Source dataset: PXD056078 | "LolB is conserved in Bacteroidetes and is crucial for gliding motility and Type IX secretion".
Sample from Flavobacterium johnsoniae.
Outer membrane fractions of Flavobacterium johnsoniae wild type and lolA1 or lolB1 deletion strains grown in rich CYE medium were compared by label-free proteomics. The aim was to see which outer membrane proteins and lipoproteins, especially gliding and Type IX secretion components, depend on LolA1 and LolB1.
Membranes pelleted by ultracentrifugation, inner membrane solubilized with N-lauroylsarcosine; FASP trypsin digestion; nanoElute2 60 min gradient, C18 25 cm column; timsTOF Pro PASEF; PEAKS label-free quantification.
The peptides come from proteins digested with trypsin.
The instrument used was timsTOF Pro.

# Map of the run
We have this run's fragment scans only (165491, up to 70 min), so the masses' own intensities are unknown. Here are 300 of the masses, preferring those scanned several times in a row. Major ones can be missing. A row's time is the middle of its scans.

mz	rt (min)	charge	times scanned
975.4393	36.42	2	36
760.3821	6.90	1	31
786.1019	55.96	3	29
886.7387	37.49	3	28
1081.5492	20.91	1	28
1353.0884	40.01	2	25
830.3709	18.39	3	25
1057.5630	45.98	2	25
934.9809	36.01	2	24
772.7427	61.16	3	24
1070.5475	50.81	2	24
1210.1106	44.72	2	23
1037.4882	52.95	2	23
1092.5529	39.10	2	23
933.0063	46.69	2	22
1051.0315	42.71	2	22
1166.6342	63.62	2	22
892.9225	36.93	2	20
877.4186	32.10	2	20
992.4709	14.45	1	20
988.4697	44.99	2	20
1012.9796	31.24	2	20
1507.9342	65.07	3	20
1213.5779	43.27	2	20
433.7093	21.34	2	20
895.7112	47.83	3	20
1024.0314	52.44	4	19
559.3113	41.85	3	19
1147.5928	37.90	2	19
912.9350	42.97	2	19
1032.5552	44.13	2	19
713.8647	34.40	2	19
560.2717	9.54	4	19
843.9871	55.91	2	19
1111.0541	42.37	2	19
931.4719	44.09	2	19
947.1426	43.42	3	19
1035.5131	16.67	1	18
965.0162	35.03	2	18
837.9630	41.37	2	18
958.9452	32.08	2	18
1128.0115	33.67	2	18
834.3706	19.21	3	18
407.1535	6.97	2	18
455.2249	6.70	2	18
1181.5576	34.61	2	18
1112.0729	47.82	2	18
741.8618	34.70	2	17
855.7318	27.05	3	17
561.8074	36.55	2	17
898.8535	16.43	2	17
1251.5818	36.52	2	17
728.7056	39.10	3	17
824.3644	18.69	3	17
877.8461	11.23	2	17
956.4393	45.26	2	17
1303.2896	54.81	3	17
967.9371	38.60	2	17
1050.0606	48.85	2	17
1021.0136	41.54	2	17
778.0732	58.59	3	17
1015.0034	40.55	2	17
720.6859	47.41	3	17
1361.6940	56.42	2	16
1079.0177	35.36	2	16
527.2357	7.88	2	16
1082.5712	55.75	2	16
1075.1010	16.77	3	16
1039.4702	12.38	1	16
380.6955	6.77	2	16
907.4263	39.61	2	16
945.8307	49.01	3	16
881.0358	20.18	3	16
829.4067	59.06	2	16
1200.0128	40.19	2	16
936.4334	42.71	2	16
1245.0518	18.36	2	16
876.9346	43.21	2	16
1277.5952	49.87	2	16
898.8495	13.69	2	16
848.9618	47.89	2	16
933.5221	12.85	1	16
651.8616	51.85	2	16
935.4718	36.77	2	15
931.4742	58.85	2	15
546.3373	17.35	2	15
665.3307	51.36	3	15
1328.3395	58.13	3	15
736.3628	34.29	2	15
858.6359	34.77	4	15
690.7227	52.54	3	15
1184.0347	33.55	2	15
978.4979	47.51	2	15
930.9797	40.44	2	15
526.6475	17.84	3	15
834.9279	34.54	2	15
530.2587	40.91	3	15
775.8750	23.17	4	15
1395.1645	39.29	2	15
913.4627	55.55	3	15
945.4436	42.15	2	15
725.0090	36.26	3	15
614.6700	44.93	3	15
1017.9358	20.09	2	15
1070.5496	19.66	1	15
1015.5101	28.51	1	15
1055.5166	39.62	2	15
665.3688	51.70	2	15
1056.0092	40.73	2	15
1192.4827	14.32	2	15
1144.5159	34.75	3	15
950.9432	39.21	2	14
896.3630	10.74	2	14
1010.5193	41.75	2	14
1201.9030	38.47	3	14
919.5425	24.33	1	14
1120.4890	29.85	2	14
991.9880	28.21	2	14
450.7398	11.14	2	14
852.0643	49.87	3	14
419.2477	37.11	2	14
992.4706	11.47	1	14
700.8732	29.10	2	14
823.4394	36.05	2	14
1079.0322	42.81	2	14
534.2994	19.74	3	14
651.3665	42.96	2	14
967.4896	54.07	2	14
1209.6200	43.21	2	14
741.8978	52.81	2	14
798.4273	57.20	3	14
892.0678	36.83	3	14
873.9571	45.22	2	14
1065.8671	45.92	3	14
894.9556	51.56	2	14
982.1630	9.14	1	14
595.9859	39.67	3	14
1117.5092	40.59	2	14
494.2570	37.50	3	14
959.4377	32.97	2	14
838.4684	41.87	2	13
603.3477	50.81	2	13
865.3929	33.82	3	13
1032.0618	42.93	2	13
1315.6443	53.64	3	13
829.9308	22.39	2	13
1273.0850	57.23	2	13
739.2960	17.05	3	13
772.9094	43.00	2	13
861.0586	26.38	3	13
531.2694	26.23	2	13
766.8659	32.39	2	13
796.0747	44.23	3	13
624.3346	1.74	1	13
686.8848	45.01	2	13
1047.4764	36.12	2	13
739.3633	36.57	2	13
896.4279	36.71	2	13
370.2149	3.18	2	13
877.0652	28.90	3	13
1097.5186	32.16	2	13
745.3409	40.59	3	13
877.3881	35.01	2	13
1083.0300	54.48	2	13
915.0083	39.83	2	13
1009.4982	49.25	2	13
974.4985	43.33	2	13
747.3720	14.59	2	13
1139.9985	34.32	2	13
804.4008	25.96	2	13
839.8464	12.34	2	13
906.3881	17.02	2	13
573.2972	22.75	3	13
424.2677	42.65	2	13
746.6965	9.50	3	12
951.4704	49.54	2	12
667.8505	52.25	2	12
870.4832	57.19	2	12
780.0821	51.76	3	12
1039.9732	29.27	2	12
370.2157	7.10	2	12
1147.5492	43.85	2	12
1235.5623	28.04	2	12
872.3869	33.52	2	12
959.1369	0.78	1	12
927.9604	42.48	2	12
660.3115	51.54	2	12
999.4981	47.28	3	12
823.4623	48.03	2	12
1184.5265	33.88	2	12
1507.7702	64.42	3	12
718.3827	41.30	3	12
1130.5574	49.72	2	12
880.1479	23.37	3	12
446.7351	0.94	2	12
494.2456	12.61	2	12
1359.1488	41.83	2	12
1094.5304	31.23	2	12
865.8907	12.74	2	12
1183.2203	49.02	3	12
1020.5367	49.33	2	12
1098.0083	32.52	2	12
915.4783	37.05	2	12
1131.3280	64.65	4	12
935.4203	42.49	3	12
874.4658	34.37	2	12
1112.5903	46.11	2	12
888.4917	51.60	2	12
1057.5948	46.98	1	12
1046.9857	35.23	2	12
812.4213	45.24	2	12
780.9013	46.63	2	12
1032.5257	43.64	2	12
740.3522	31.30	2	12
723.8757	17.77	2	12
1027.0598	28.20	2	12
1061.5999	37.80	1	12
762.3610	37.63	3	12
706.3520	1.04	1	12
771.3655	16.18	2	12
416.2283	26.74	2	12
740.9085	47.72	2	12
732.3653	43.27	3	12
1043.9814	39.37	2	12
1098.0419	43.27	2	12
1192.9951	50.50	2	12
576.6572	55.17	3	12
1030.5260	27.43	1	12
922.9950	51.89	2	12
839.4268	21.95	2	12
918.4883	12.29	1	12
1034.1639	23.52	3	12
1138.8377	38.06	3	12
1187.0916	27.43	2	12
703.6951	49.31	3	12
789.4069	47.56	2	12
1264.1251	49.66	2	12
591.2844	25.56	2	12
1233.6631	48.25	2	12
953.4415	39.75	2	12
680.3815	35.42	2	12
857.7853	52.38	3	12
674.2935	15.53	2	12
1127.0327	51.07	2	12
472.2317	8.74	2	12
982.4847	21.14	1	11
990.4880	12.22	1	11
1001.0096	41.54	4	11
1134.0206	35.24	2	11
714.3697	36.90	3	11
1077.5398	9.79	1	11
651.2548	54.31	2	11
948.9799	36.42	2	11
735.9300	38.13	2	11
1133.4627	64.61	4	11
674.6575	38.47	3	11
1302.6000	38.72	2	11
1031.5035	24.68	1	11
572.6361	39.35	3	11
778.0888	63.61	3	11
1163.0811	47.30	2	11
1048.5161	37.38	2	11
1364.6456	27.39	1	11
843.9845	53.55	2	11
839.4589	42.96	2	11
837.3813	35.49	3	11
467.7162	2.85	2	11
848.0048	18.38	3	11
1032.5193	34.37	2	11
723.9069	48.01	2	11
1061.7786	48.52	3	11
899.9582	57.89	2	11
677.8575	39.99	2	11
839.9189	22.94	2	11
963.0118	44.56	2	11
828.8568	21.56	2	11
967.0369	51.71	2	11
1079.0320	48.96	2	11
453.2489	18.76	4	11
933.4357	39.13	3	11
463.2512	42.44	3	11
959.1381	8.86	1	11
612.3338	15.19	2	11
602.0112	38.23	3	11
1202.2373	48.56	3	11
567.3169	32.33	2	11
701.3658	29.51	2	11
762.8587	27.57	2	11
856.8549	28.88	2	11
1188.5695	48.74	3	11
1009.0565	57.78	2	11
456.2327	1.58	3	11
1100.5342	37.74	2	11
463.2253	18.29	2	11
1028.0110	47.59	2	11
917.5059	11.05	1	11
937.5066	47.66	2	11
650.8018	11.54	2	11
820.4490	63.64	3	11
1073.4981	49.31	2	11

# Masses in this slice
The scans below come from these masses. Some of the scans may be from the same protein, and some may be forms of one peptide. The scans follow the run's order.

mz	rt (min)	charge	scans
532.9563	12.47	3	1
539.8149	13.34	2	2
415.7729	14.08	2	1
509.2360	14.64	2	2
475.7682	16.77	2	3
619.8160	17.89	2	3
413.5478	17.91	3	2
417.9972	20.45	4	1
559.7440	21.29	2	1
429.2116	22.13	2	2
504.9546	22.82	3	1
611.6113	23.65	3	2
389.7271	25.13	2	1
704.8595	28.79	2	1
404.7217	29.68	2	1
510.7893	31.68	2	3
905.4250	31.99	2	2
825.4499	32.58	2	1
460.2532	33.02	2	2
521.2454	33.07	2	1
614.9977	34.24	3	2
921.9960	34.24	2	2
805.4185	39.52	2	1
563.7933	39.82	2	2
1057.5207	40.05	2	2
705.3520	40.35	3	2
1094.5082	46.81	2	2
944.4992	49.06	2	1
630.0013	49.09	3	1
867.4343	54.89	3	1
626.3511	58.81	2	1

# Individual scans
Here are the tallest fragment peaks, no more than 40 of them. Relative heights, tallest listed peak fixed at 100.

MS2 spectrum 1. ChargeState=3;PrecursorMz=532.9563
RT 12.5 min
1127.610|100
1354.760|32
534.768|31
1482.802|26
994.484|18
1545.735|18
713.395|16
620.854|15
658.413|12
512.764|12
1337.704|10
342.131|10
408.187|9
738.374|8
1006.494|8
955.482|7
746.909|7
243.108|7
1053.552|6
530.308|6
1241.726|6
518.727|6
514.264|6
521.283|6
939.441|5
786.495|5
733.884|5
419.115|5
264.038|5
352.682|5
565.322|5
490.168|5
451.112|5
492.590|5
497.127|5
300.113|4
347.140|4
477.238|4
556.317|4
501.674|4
Peptide call: NGANLPEDKKNQLR, probability 99%
From: Peptidase family M3 Oligopeptidase A (Fjoh_0429, A5FMU9)
Assignments: y9 1127.610, y11 1354.760, y13 1482.802, y12^2 713.395, y10^2 620.854, y11-17 1337.704, PED internal 342.131, b3 243.108, y4 530.308, b9 939.441, y6 786.495

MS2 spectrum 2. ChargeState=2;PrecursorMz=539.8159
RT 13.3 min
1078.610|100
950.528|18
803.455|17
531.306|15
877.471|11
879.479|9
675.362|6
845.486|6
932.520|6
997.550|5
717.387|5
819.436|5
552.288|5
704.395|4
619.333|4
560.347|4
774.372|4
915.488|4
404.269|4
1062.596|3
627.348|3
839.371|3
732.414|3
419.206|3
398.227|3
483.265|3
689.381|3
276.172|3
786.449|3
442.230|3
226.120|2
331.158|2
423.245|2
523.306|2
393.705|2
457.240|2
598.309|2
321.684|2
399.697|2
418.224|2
Peptide call: KFKDNVLSK, probability 99%
From: Peptidase family M3 Oligopeptidase A (Fjoh_0429, A5FMU9)
Assignments: y8 950.528, y7 803.455, precursor-17^2 531.306, y6 675.362, b7 845.486, b8 932.520, y5 560.347, b8-17 915.488, b3 404.269, b6 732.414, b2 276.172, y7-17 786.449, DNVL internal 442.230, b7^2 423.245, KDNV internal 457.240

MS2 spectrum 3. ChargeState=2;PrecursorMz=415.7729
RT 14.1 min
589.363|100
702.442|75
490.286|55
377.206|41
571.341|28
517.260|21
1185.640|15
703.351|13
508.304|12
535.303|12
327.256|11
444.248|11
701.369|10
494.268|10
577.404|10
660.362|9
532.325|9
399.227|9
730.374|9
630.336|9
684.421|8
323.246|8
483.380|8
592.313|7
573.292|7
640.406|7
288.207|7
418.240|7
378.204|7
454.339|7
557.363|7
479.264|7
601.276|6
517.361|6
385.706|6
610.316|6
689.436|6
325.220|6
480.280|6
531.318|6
Peptide call: KIVLTEK, probability 95%
From: CarboxypepD_reg-like domain-containing protein (SAMN05444388_101132, A0A1M5FW68)
Assignments: y5 589.363, y6 702.442, y4 490.286, y3 377.206, y5-18 571.341, b6 684.421, b3-18 323.246, b4 454.339

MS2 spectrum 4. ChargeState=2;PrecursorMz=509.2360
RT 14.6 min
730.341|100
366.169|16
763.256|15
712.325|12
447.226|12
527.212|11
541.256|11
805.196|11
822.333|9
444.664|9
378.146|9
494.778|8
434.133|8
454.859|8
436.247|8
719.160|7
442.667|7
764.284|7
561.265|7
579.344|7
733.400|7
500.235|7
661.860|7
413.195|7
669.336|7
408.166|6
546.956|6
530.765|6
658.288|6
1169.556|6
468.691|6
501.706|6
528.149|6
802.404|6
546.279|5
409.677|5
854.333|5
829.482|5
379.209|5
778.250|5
Peptide call: not identified

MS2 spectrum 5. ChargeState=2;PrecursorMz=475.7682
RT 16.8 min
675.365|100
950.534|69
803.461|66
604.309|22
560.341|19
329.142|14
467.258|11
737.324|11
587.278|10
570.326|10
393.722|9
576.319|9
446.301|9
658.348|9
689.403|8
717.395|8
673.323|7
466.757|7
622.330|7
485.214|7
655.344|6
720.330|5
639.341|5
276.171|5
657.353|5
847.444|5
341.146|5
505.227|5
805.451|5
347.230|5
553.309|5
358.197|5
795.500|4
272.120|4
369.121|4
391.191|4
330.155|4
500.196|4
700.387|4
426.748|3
Relative to scan 2, the neutral mass is about 128.10 Da lighter. The peaks in common include scan 2's y5, y6 and y7. Moved by the same mass: that scan's b3 to 276.171 (b2 here), b6 to 604.309 (b5 here), b7 to 717.395 (b6 here).
Peptide call: FKDNVLSK, probability 99%
From: Peptidase family M3 Oligopeptidase A (Fjoh_0429, A5FMU9)
Assignments: y6 675.365, precursor 950.534, y7 803.461, b5 604.309, y5 560.341, precursor-17^2 467.258, b5-17 587.278, y7-17^2 393.722, a5 576.319, y4 446.301, y6-17 658.348, a6 689.403, b6 717.395, b2 276.171, y6-18 657.353, y3 347.230

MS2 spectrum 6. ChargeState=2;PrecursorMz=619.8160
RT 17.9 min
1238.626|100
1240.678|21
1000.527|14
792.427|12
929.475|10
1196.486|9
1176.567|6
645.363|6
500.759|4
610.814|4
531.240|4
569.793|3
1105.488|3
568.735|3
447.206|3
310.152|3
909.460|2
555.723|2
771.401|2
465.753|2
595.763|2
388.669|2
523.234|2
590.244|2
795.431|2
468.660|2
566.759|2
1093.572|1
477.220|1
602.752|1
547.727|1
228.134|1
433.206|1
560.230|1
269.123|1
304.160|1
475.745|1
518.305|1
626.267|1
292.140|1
Peptide call: THAHFVLEER, probability 99%
From: Peptidase family M3 Oligopeptidase A (Fjoh_0429, A5FMU9)
Assignments: precursor 1238.626, y8 1000.527, y6 792.427, y7 929.475, y5 645.363, y8^2 500.759, precursor-18^2 610.814, b4 447.206, b3 310.152, y3 433.206, y2 304.160, b3-18 292.140

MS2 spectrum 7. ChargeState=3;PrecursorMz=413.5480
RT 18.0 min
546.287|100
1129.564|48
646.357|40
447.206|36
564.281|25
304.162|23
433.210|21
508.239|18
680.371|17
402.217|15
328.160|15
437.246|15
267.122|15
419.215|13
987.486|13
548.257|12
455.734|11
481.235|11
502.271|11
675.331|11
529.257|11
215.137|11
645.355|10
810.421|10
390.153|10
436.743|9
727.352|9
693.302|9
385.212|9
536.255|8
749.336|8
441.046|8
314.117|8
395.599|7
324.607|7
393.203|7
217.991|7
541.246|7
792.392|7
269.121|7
The same neutral mass as scan 6, at another charge and at about the same time. Shared peaks include scan 6's b4, y2, y3 and y5.
Peptide call: THAHFVLEER, probability 99%
From: Peptidase family M3 Oligopeptidase A (Fjoh_0429, A5FMU9)
Assignments: y4 546.287, b4 447.206, y2 304.162, y3 433.210, a4 419.215, b6-18 675.331, y4-17 529.257, y5 645.355

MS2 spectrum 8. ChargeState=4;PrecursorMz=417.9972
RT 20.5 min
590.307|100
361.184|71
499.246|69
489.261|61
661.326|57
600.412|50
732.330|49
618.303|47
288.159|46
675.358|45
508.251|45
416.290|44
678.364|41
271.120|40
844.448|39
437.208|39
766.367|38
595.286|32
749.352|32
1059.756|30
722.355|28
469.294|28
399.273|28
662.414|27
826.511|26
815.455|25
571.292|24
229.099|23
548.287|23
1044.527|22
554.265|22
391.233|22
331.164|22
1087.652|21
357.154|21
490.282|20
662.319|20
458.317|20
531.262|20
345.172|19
Peptide call: FRGQEPKPEALLKR, probability 90%
From: Peptidase family M3 Oligopeptidase A (Fjoh_0429, A5FMU9)
Assignments: b4 489.261, y5 600.412, b5 618.303, b12-17^2 675.358, y3 416.290, y8-17^2 469.294, y3-17 399.273, y7 826.511

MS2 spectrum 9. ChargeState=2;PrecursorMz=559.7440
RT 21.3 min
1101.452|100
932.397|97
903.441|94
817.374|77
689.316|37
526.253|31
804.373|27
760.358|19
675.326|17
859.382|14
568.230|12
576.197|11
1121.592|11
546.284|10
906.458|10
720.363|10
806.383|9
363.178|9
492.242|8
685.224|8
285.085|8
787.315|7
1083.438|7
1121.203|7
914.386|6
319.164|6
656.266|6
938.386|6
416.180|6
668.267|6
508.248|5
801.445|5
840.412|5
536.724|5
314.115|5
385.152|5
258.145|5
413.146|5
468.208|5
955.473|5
Peptide call: WDGAYYSEK, probability 99%
From: Peptidase family M3 Oligopeptidase A (Fjoh_0429, A5FMU9)
Assignments: y8 932.397, y7 817.374, y5 689.316, y4 526.253, y6 760.358, y8-18 914.386, y2-18 258.145

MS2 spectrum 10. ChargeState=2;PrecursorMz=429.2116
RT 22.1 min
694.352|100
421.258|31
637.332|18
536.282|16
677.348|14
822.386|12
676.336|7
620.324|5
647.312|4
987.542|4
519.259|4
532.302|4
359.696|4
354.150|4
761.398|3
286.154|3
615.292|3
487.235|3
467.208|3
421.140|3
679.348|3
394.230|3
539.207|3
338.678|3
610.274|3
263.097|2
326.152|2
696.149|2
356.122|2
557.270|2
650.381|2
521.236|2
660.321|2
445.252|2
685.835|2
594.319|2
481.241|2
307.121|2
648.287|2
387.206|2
Peptide call: YGTDFVR, probability 99%
From: CarboxypepD_reg-like domain-containing protein (SAMN05444388_101132, A0A1M5FW68)
Assignments: y6 694.352, y3 421.258, y5 637.332, y4 536.282, y6-18 676.336, y4-17 519.259, y6-18^2 338.678

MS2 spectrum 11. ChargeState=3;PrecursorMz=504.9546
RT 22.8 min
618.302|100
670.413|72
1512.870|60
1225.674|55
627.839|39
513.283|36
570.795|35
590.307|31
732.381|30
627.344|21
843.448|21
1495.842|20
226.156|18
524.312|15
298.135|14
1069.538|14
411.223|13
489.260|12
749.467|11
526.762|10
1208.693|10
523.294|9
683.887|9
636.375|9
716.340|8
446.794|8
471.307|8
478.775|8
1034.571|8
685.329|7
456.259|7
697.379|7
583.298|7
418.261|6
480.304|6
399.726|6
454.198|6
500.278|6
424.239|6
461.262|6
Peptide call: FRGQEPKPEALLK, probability 99%
From: Peptidase family M3 Oligopeptidase A (Fjoh_0429, A5FMU9)
Assignments: b5 618.302, y6 670.413, b10^2 570.795, a5 590.307, b11^2 627.344, b7 843.448, PEALL internal 524.312, b9 1069.538, PEAL internal 411.223, b4 489.260, b9-17^2 526.762, b12^2 683.887, PKPEAL internal 636.375, a4 461.262

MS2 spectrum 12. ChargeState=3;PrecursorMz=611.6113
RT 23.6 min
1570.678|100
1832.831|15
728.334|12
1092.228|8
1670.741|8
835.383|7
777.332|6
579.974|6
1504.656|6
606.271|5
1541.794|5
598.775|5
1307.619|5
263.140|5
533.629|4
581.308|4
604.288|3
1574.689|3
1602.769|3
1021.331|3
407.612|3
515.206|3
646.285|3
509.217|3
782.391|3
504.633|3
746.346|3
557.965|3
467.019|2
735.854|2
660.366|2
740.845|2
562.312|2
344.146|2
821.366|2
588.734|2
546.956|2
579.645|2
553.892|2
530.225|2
Peptide call: YVDMQFEDDRQSTAK, probability 90%
From: CarboxypepD_reg-like domain-containing protein (SAMN05444388_101132, A0A1M5FW68)
Assignments: y13 1570.678, y12^2 728.334, y14^2 835.383, y13-17^2 777.332, y10^2 598.775, b2 263.140

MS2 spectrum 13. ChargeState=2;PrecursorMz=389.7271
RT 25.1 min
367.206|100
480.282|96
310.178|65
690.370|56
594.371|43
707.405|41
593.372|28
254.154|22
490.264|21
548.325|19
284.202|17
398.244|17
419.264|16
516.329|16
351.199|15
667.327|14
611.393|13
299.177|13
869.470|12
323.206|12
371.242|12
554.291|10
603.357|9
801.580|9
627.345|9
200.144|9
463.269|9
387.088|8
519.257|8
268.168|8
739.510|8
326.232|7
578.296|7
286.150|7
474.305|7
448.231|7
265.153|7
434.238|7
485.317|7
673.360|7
Peptide call: ANLLGYK, probability 90%
From: Peptidase family M3 Oligopeptidase A (Fjoh_0429, A5FMU9)
Assignments: y3 367.206, y4 480.282, y2 310.178, y6-17 690.370, y6 707.405, y5 593.372, NLLG internal 398.244, b3 299.177

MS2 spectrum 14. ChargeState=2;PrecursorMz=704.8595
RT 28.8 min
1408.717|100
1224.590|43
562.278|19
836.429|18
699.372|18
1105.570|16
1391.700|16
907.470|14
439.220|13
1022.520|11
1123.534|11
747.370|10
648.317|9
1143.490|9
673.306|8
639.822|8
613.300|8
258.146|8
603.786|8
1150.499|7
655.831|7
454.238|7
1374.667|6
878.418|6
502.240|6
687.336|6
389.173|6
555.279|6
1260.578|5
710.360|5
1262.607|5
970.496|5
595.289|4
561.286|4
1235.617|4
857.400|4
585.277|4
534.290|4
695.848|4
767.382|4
Peptide call: LATTDAHFLYEK, probability 99%
From: N-acetylglutamate synthase, GNAT family (SAMN05444388_101571, A0A1M5GUH9)
Assignments: precursor 1408.717, y10 1224.590, y9^2 562.278, y6 836.429, y5 699.372, y7 907.470, y3 439.220, y9 1123.534, y11^2 648.317, y2-18 258.146, y10-18^2 603.786, y7^2 454.238, b6-18 555.279, b11 1262.607, b9 970.496, HFLY internal 561.286, y4-18 534.290, precursor-18^2 695.848

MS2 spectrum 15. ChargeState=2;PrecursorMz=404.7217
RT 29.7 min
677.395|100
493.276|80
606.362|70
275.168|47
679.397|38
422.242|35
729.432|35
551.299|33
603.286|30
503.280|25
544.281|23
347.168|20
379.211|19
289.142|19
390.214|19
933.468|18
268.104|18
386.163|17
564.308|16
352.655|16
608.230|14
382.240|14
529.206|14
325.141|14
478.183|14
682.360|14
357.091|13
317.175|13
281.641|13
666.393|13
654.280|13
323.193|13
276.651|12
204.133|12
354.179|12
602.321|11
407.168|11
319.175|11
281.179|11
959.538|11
Peptide call: MAIAFGAK, probability 99%
From: Peptidase family M3 Oligopeptidase A (Fjoh_0429, A5FMU9)
Assignments: y7 677.395, y5 493.276, y6 606.362, y3 275.168, y4 422.242, AFGA internal 347.168

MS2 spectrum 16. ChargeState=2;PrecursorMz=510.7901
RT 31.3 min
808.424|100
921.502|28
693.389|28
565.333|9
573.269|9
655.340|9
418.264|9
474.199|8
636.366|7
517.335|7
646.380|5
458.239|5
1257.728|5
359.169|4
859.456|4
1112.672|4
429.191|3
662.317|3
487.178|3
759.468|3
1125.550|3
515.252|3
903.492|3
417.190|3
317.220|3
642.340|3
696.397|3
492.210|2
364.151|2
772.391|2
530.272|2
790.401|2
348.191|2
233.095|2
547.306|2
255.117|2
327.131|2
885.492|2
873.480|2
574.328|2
Peptide call: VLDGAFTVAK, probability 99%
From: Peptidase family M3 Oligopeptidase A (Fjoh_0429, A5FMU9)
Assignments: y8 808.424, y9 921.502, y7 693.389, y5 565.333, y4 418.264, y6 636.366, y9-18 903.492, y3 317.220, y8-18 790.401, FTV internal 348.191

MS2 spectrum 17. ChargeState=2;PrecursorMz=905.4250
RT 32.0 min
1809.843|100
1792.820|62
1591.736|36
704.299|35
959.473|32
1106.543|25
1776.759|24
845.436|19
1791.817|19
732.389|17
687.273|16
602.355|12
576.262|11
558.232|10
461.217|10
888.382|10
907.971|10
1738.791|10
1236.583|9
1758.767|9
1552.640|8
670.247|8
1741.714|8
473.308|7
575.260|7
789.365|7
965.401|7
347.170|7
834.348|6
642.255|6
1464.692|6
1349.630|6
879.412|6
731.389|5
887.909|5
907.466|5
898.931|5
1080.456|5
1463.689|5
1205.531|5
Peptide call: AFQNNEFNNEENVLK, probability 99%
From: Peptidase family M3 Oligopeptidase A (Fjoh_0429, A5FMU9)
Assignments: precursor 1809.843, y13 1591.736, b6 704.299, y8 959.473, y9 1106.543, y7 845.436, b6-17 687.273, y5 602.355, b5-17 558.232, b4 461.217, y14 1738.791, y4 473.308, b5 575.260, b8 965.401, b3 347.170, b7-17 834.348, y12 M+1 1464.692, y11 1349.630, y6 731.389, y12 1463.689

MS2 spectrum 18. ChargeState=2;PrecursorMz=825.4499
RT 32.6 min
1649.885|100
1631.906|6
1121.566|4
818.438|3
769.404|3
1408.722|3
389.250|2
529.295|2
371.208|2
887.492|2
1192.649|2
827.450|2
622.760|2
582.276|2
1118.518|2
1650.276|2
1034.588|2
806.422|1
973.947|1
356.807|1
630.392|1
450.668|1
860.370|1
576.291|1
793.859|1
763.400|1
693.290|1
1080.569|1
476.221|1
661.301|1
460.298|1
Peptide call: IKESASFQEGLATLR, probability 90%
From: Peptidase family M3 Oligopeptidase A (Fjoh_0429, A5FMU9)
Assignments: precursor 1649.885, y13 1408.722, y3 389.250, b5 529.295, y8 887.492, y11 1192.649, y6 630.392, b7 763.400

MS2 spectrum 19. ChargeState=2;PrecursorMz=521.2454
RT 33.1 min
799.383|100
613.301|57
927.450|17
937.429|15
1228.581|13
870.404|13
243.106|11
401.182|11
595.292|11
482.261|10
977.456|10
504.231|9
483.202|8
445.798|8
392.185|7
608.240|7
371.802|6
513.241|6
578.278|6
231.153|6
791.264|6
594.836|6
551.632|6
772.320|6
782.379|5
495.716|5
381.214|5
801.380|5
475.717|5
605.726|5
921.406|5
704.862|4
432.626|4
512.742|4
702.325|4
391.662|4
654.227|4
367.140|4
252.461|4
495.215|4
Peptide call: NGAWMTSFK, probability 99%
From: Peptidase family M3 Oligopeptidase A (Fjoh_0429, A5FMU9)
Assignments: y6 799.383, y5 613.301, y8 927.450, y7 870.404, b3 243.106, y5-18 595.292, y4 482.261, y3 381.214

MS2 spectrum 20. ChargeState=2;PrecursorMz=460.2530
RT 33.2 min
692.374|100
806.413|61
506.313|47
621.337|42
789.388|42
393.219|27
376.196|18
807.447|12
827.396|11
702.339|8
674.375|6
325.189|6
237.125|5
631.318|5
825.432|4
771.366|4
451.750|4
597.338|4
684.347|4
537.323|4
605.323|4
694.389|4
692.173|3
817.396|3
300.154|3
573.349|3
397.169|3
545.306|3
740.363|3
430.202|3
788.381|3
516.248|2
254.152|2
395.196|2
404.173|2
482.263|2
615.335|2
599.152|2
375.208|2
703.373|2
Peptide call: LNADLFAR, probability 99%
From: Peptidase family M3 Oligopeptidase A (Fjoh_0429, A5FMU9)
Assignments: y6 692.374, y7 806.413, y4 506.313, y5 621.337, y7-17 789.388, y3 393.219, y3-17 376.196, y6-18 674.375, ADL internal 300.154, b4-17 397.169, y7-17^2 395.196

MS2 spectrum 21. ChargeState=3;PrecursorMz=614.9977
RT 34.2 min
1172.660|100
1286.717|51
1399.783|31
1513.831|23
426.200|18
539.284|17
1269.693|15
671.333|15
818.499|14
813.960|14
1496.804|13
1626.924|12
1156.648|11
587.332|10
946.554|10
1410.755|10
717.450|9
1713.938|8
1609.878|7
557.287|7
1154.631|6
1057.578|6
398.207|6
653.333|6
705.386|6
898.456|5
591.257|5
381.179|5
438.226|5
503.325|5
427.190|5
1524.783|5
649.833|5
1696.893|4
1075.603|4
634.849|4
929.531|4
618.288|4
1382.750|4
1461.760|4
Peptide call: ESLNLNPEQTTLLDKK, probability 99%
From: Peptidase family M3 Oligopeptidase A (Fjoh_0429, A5FMU9)
Assignments: y10 1172.660, y11 1286.717, y12 1399.783, y13 1513.831, b4-18 426.200, b5-18 539.284, y11-17 1269.693, b6 671.333, y7 818.499, y14^2 813.960, y13-17 1496.804, y14 1626.924, y8 946.554, y6 717.450, y15 1713.938, y14-17 1609.878, b5 557.287, y10-18 1154.631, y9-18 1057.578, b6-18 653.333, y4 503.325, b4-17 427.190, b15 1696.893, y9 1075.603, y11-18^2 634.849, y8-17 929.531, y12-17 1382.750

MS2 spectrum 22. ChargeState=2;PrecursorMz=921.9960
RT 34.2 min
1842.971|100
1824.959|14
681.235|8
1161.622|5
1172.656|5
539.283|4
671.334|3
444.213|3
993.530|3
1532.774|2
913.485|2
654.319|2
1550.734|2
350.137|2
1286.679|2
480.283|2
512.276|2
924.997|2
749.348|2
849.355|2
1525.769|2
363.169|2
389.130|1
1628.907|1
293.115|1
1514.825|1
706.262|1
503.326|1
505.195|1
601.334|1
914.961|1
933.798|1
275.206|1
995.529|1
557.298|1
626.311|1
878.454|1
Same neutral mass as scan 21, at another charge and at about the same time. Recurring here: scan 21's b5, b6, y4 and y10.
Peptide call: ESLNLNPEQTTLLDKK, probability 90%
From: Peptidase family M3 Oligopeptidase A (Fjoh_0429, A5FMU9)
Assignments: y10 1172.656, b5-18 539.283, b6 671.334, b4 444.213, precursor-17^2 913.485, b6-17 654.319, y11 1286.679, y4 503.326, y2 275.206, b5 557.298
Likely interfering peptide: YEGESDPADEAVVYGIK [z=2] - b2 293.115, b3 350.137, y4 480.283, b6 681.235, y9 993.530, y11 1161.622

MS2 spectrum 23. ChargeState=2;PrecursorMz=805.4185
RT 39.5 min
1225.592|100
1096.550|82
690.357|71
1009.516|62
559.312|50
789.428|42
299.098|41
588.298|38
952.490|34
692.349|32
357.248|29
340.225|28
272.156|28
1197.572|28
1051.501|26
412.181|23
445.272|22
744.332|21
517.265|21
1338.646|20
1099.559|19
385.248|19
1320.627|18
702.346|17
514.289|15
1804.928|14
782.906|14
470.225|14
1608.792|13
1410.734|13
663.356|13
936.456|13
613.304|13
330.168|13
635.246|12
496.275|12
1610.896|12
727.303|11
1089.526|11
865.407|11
Peptide call: SLAIESGYVMNINAK, probability 99%
From: CarboxypepD_reg-like domain-containing protein (SAMN05444388_101132, A0A1M5FW68)
Assignments: y11 1225.592, y10 1096.550, y6 690.357, y9 1009.516, y5 559.312, y7 789.428, y8 952.490, a4 357.248, b3 272.156, b10 1051.501, y4 445.272, y12 1338.646, b4 385.248, b5 514.289, y11^2 613.304, IES internal 330.168, b5-18 496.275

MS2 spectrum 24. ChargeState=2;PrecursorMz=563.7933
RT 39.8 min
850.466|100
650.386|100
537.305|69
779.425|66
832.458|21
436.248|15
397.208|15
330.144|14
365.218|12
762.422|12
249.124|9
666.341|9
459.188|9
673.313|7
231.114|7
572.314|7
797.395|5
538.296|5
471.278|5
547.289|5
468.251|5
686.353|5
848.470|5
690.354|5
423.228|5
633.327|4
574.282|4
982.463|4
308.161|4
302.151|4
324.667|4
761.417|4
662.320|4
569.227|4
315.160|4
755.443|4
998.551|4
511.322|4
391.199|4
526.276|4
Peptide call: EFAELTAFAK, probability 99%
From: Peptidase family M3 Oligopeptidase A (Fjoh_0429, A5FMU9)
Assignments: y8 850.466, y6 650.386, y5 537.305, y7 779.425, y8-18 832.458, y4 436.248, b3-18 330.144, y3 365.218, a2 249.124, b4-18 459.188, b6-18 673.313, y7-18 761.417, TAFA internal 391.199

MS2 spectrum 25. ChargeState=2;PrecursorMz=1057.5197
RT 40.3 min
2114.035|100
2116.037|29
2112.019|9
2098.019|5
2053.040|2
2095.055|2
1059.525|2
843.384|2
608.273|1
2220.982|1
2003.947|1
Peptide call: NNEKEEVISDIAFVEYSK, probability 60%; other, probability 40%
From: CarboxypepD_reg-like domain-containing protein (SAMN05444388_101132, A0A1M5FW68), if the peptide is right
Assignments: precursor 2114.035, b7 843.384

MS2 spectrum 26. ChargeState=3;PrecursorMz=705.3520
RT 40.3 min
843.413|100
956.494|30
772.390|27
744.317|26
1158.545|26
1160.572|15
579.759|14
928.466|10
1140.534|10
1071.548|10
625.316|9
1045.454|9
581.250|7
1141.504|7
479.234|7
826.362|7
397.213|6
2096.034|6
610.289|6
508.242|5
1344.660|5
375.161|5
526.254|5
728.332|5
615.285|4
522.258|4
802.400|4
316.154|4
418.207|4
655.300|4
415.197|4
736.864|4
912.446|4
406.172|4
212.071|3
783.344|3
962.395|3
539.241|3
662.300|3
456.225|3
Peptide call: NNEKEEVISDIAFVEYSK, probability 99%
From: CarboxypepD_reg-like domain-containing protein (SAMN05444388_101132, A0A1M5FW68)
Assignments: y7 843.413, y8 956.494, y6 772.390, b6 744.317, b10 1158.545, b10^2 579.759, b10-18 1140.534, y9 1071.548, y5 625.316, b10-17 1141.504, b7-17 826.362, y3 397.213, y4-18 508.242, y4 526.254, b5 615.285, b9^2 522.258, ISD internal 316.154

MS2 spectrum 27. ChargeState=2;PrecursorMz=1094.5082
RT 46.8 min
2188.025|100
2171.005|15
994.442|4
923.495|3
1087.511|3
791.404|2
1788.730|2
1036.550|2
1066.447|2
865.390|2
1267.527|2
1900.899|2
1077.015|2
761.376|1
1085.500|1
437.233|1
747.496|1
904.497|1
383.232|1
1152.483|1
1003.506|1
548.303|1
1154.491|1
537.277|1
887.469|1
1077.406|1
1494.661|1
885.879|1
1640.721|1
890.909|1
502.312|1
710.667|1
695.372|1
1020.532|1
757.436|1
Peptide call: LSSIFFNLNSAETNDEMQK, probability 90%
From: Peptidase family M3 Oligopeptidase A (Fjoh_0429, A5FMU9)
Assignments: precursor 2188.025, y17^2 994.442, b7-18 791.404, b9 1036.550, y16 1900.899, precursor-18^2 1085.500, b8-18 904.497, b4-18 383.232, y10 1152.483, b5 548.303, y15-17^2 885.879, y14 1640.721, b6 695.372

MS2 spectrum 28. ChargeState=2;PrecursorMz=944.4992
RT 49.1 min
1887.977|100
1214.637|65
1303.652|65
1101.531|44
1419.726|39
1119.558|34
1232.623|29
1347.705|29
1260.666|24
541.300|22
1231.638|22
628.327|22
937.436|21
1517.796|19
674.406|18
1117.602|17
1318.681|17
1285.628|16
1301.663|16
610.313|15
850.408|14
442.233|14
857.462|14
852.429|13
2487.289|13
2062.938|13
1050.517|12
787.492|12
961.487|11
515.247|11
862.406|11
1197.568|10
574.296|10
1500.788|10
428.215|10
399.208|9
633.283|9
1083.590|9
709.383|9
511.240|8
Peptide call: IAQEVSPLLSEFGNDIR, probability 99%
From: Peptidase family M3 Oligopeptidase A (Fjoh_0429, A5FMU9)
Assignments: precursor 1887.977, y12 1347.705, y11 1260.666, b5 541.300, b6 628.327, y8 937.436, b6-18 610.313, y7 850.408, b4 442.233, y15^2 852.429, y9 1050.517, y5 574.296, AQEV internal 428.215

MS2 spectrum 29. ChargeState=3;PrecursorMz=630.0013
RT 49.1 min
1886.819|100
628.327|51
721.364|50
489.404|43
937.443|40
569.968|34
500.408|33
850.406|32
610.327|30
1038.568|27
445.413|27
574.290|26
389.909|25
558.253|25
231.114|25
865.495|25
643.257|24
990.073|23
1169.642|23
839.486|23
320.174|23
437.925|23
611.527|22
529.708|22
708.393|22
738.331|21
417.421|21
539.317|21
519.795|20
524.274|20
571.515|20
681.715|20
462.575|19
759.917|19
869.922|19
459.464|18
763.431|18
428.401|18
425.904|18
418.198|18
Same neutral mass as scan 28, at another charge and at about the same time. The peaks in common include that scan's b6, y5, y7 and y8.
Peptide call: IAQEVSPLLSEFGNDIR, probability 90%
From: Peptidase family M3 Oligopeptidase A (Fjoh_0429, A5FMU9)
Assignments: b6 628.327, y6 721.364, y8 937.443, y7 850.406, b6-18 610.327, b10 1038.568, y5 574.290, b5-17 524.274

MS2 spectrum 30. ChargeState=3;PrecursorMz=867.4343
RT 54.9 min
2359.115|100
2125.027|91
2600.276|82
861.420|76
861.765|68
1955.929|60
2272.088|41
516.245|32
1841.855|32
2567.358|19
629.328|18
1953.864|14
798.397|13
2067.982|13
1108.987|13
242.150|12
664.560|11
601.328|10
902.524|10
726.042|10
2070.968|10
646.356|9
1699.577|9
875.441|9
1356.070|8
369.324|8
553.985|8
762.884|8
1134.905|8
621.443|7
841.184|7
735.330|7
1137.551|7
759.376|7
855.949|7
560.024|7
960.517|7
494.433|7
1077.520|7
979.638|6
Peptide call: QLSFGLLDMAWHGQDPTNITDLK, probability 90%
From: Peptidase family M3 Oligopeptidase A (Fjoh_0429, A5FMU9)
Assignments: y21 2359.115, b19 2125.027, precursor 2600.276, precursor-18^3 861.420, precursor-17^3 861.765, y20 2272.088, b5-17 516.245, y16 1841.855, b6-17 629.328, y14^2 798.397, y18 2067.982, b2 242.150, b6 646.356, y13^2 762.884

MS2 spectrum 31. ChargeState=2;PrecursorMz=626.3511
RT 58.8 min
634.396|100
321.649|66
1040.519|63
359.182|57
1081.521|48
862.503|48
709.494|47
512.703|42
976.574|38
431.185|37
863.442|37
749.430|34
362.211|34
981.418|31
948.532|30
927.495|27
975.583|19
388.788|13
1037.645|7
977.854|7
Peptide call: FELIDFLINK, probability 90%
From: CarboxypepD_reg-like domain-containing protein (SAMN05444388_101132, A0A1M5FW68)
Assignments: y5 634.396, y7 862.503, y6 749.430, a3 362.211, y8 975.583

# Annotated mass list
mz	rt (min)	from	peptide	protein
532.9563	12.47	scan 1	NGANLPEDKKNQLR	Peptidase family M3 Oligopeptidase A (A5FMU9)
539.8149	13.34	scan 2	KFKDNVLSK	Peptidase family M3 Oligopeptidase A (A5FMU9)
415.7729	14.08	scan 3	KIVLTEK	CarboxypepD_reg-like domain-containing protein (A0A1M5FW68)
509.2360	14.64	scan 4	unlabelled	-
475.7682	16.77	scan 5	FKDNVLSK	Peptidase family M3 Oligopeptidase A (A5FMU9)
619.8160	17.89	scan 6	THAHFVLEER	Peptidase family M3 Oligopeptidase A (A5FMU9)
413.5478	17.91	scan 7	THAHFVLEER	Peptidase family M3 Oligopeptidase A (A5FMU9)
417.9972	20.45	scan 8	FRGQEPKPEALLKR	Peptidase family M3 Oligopeptidase A (A5FMU9)
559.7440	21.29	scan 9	WDGAYYSEK	Peptidase family M3 Oligopeptidase A (A5FMU9)
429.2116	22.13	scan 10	YGTDFVR	CarboxypepD_reg-like domain-containing protein (A0A1M5FW68)
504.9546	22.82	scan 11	FRGQEPKPEALLK	Peptidase family M3 Oligopeptidase A (A5FMU9)
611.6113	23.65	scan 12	YVDMQFEDDRQSTAK	CarboxypepD_reg-like domain-containing protein (A0A1M5FW68)
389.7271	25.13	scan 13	ANLLGYK	Peptidase family M3 Oligopeptidase A (A5FMU9)
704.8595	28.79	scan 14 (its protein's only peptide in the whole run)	LATTDAHFLYEK	N-acetylglutamate synthase, GNAT family (A0A1M5GUH9) (rests on one peptide)
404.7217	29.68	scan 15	MAIAFGAK	Peptidase family M3 Oligopeptidase A (A5FMU9)
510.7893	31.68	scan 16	VLDGAFTVAK	Peptidase family M3 Oligopeptidase A (A5FMU9)
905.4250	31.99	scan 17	AFQNNEFNNEENVLK	Peptidase family M3 Oligopeptidase A (A5FMU9)
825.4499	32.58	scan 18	IKESASFQEGLATLR	Peptidase family M3 Oligopeptidase A (A5FMU9)
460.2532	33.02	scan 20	LNADLFAR	Peptidase family M3 Oligopeptidase A (A5FMU9)
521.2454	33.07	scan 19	NGAWMTSFK	Peptidase family M3 Oligopeptidase A (A5FMU9)
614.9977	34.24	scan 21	ESLNLNPEQTTLLDKK	Peptidase family M3 Oligopeptidase A (A5FMU9)
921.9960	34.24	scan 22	ESLNLNPEQTTLLDKK	Peptidase family M3 Oligopeptidase A (A5FMU9)
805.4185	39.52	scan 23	SLAIESGYVMNINAK	CarboxypepD_reg-like domain-containing protein (A0A1M5FW68)
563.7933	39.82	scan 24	EFAELTAFAK	Peptidase family M3 Oligopeptidase A (A5FMU9)
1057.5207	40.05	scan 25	NNEKEEVISDIAFVEYSK (uncertain)	CarboxypepD_reg-like domain-containing protein (A0A1M5FW68), if the peptide is right
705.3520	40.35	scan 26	NNEKEEVISDIAFVEYSK	CarboxypepD_reg-like domain-containing protein (A0A1M5FW68)
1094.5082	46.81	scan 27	LSSIFFNLNSAETNDEMQK	Peptidase family M3 Oligopeptidase A (A5FMU9)
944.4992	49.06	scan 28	IAQEVSPLLSEFGNDIR	Peptidase family M3 Oligopeptidase A (A5FMU9)
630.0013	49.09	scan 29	IAQEVSPLLSEFGNDIR	Peptidase family M3 Oligopeptidase A (A5FMU9)
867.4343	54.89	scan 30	QLSFGLLDMAWHGQDPTNITDLK	Peptidase family M3 Oligopeptidase A (A5FMU9)
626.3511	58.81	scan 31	FELIDFLINK	CarboxypepD_reg-like domain-containing protein (A0A1M5FW68)

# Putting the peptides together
- Scans 1, 2, 5, 6, 7, 8, 9, 11, 13, 15, 16, 17, 18, 19, 20, 21, 22, 24, 27, 28, 29 and 30: 19 peptides of Peptidase family M3 Oligopeptidase A (Fjoh_0429, A5FMU9). These scans cover residues 69-112, 121-136, 143-156, 238-260, 269-285, 311-320, 331-339, 361-370, 418-426, 533-570, 637-645 and 658-671 of its 675 residues.
- Scans 3, 10, 12, 23, 26 and 31: 6 peptides of CarboxypepD_reg-like domain-containing protein (SAMN05444388_101132, A0A1M5FW68). These scans cover residues 35-49, 81-87, 126-140, 152-158, 170-187 and 229-238 of its 249 residues. Scan 25 may belong here too.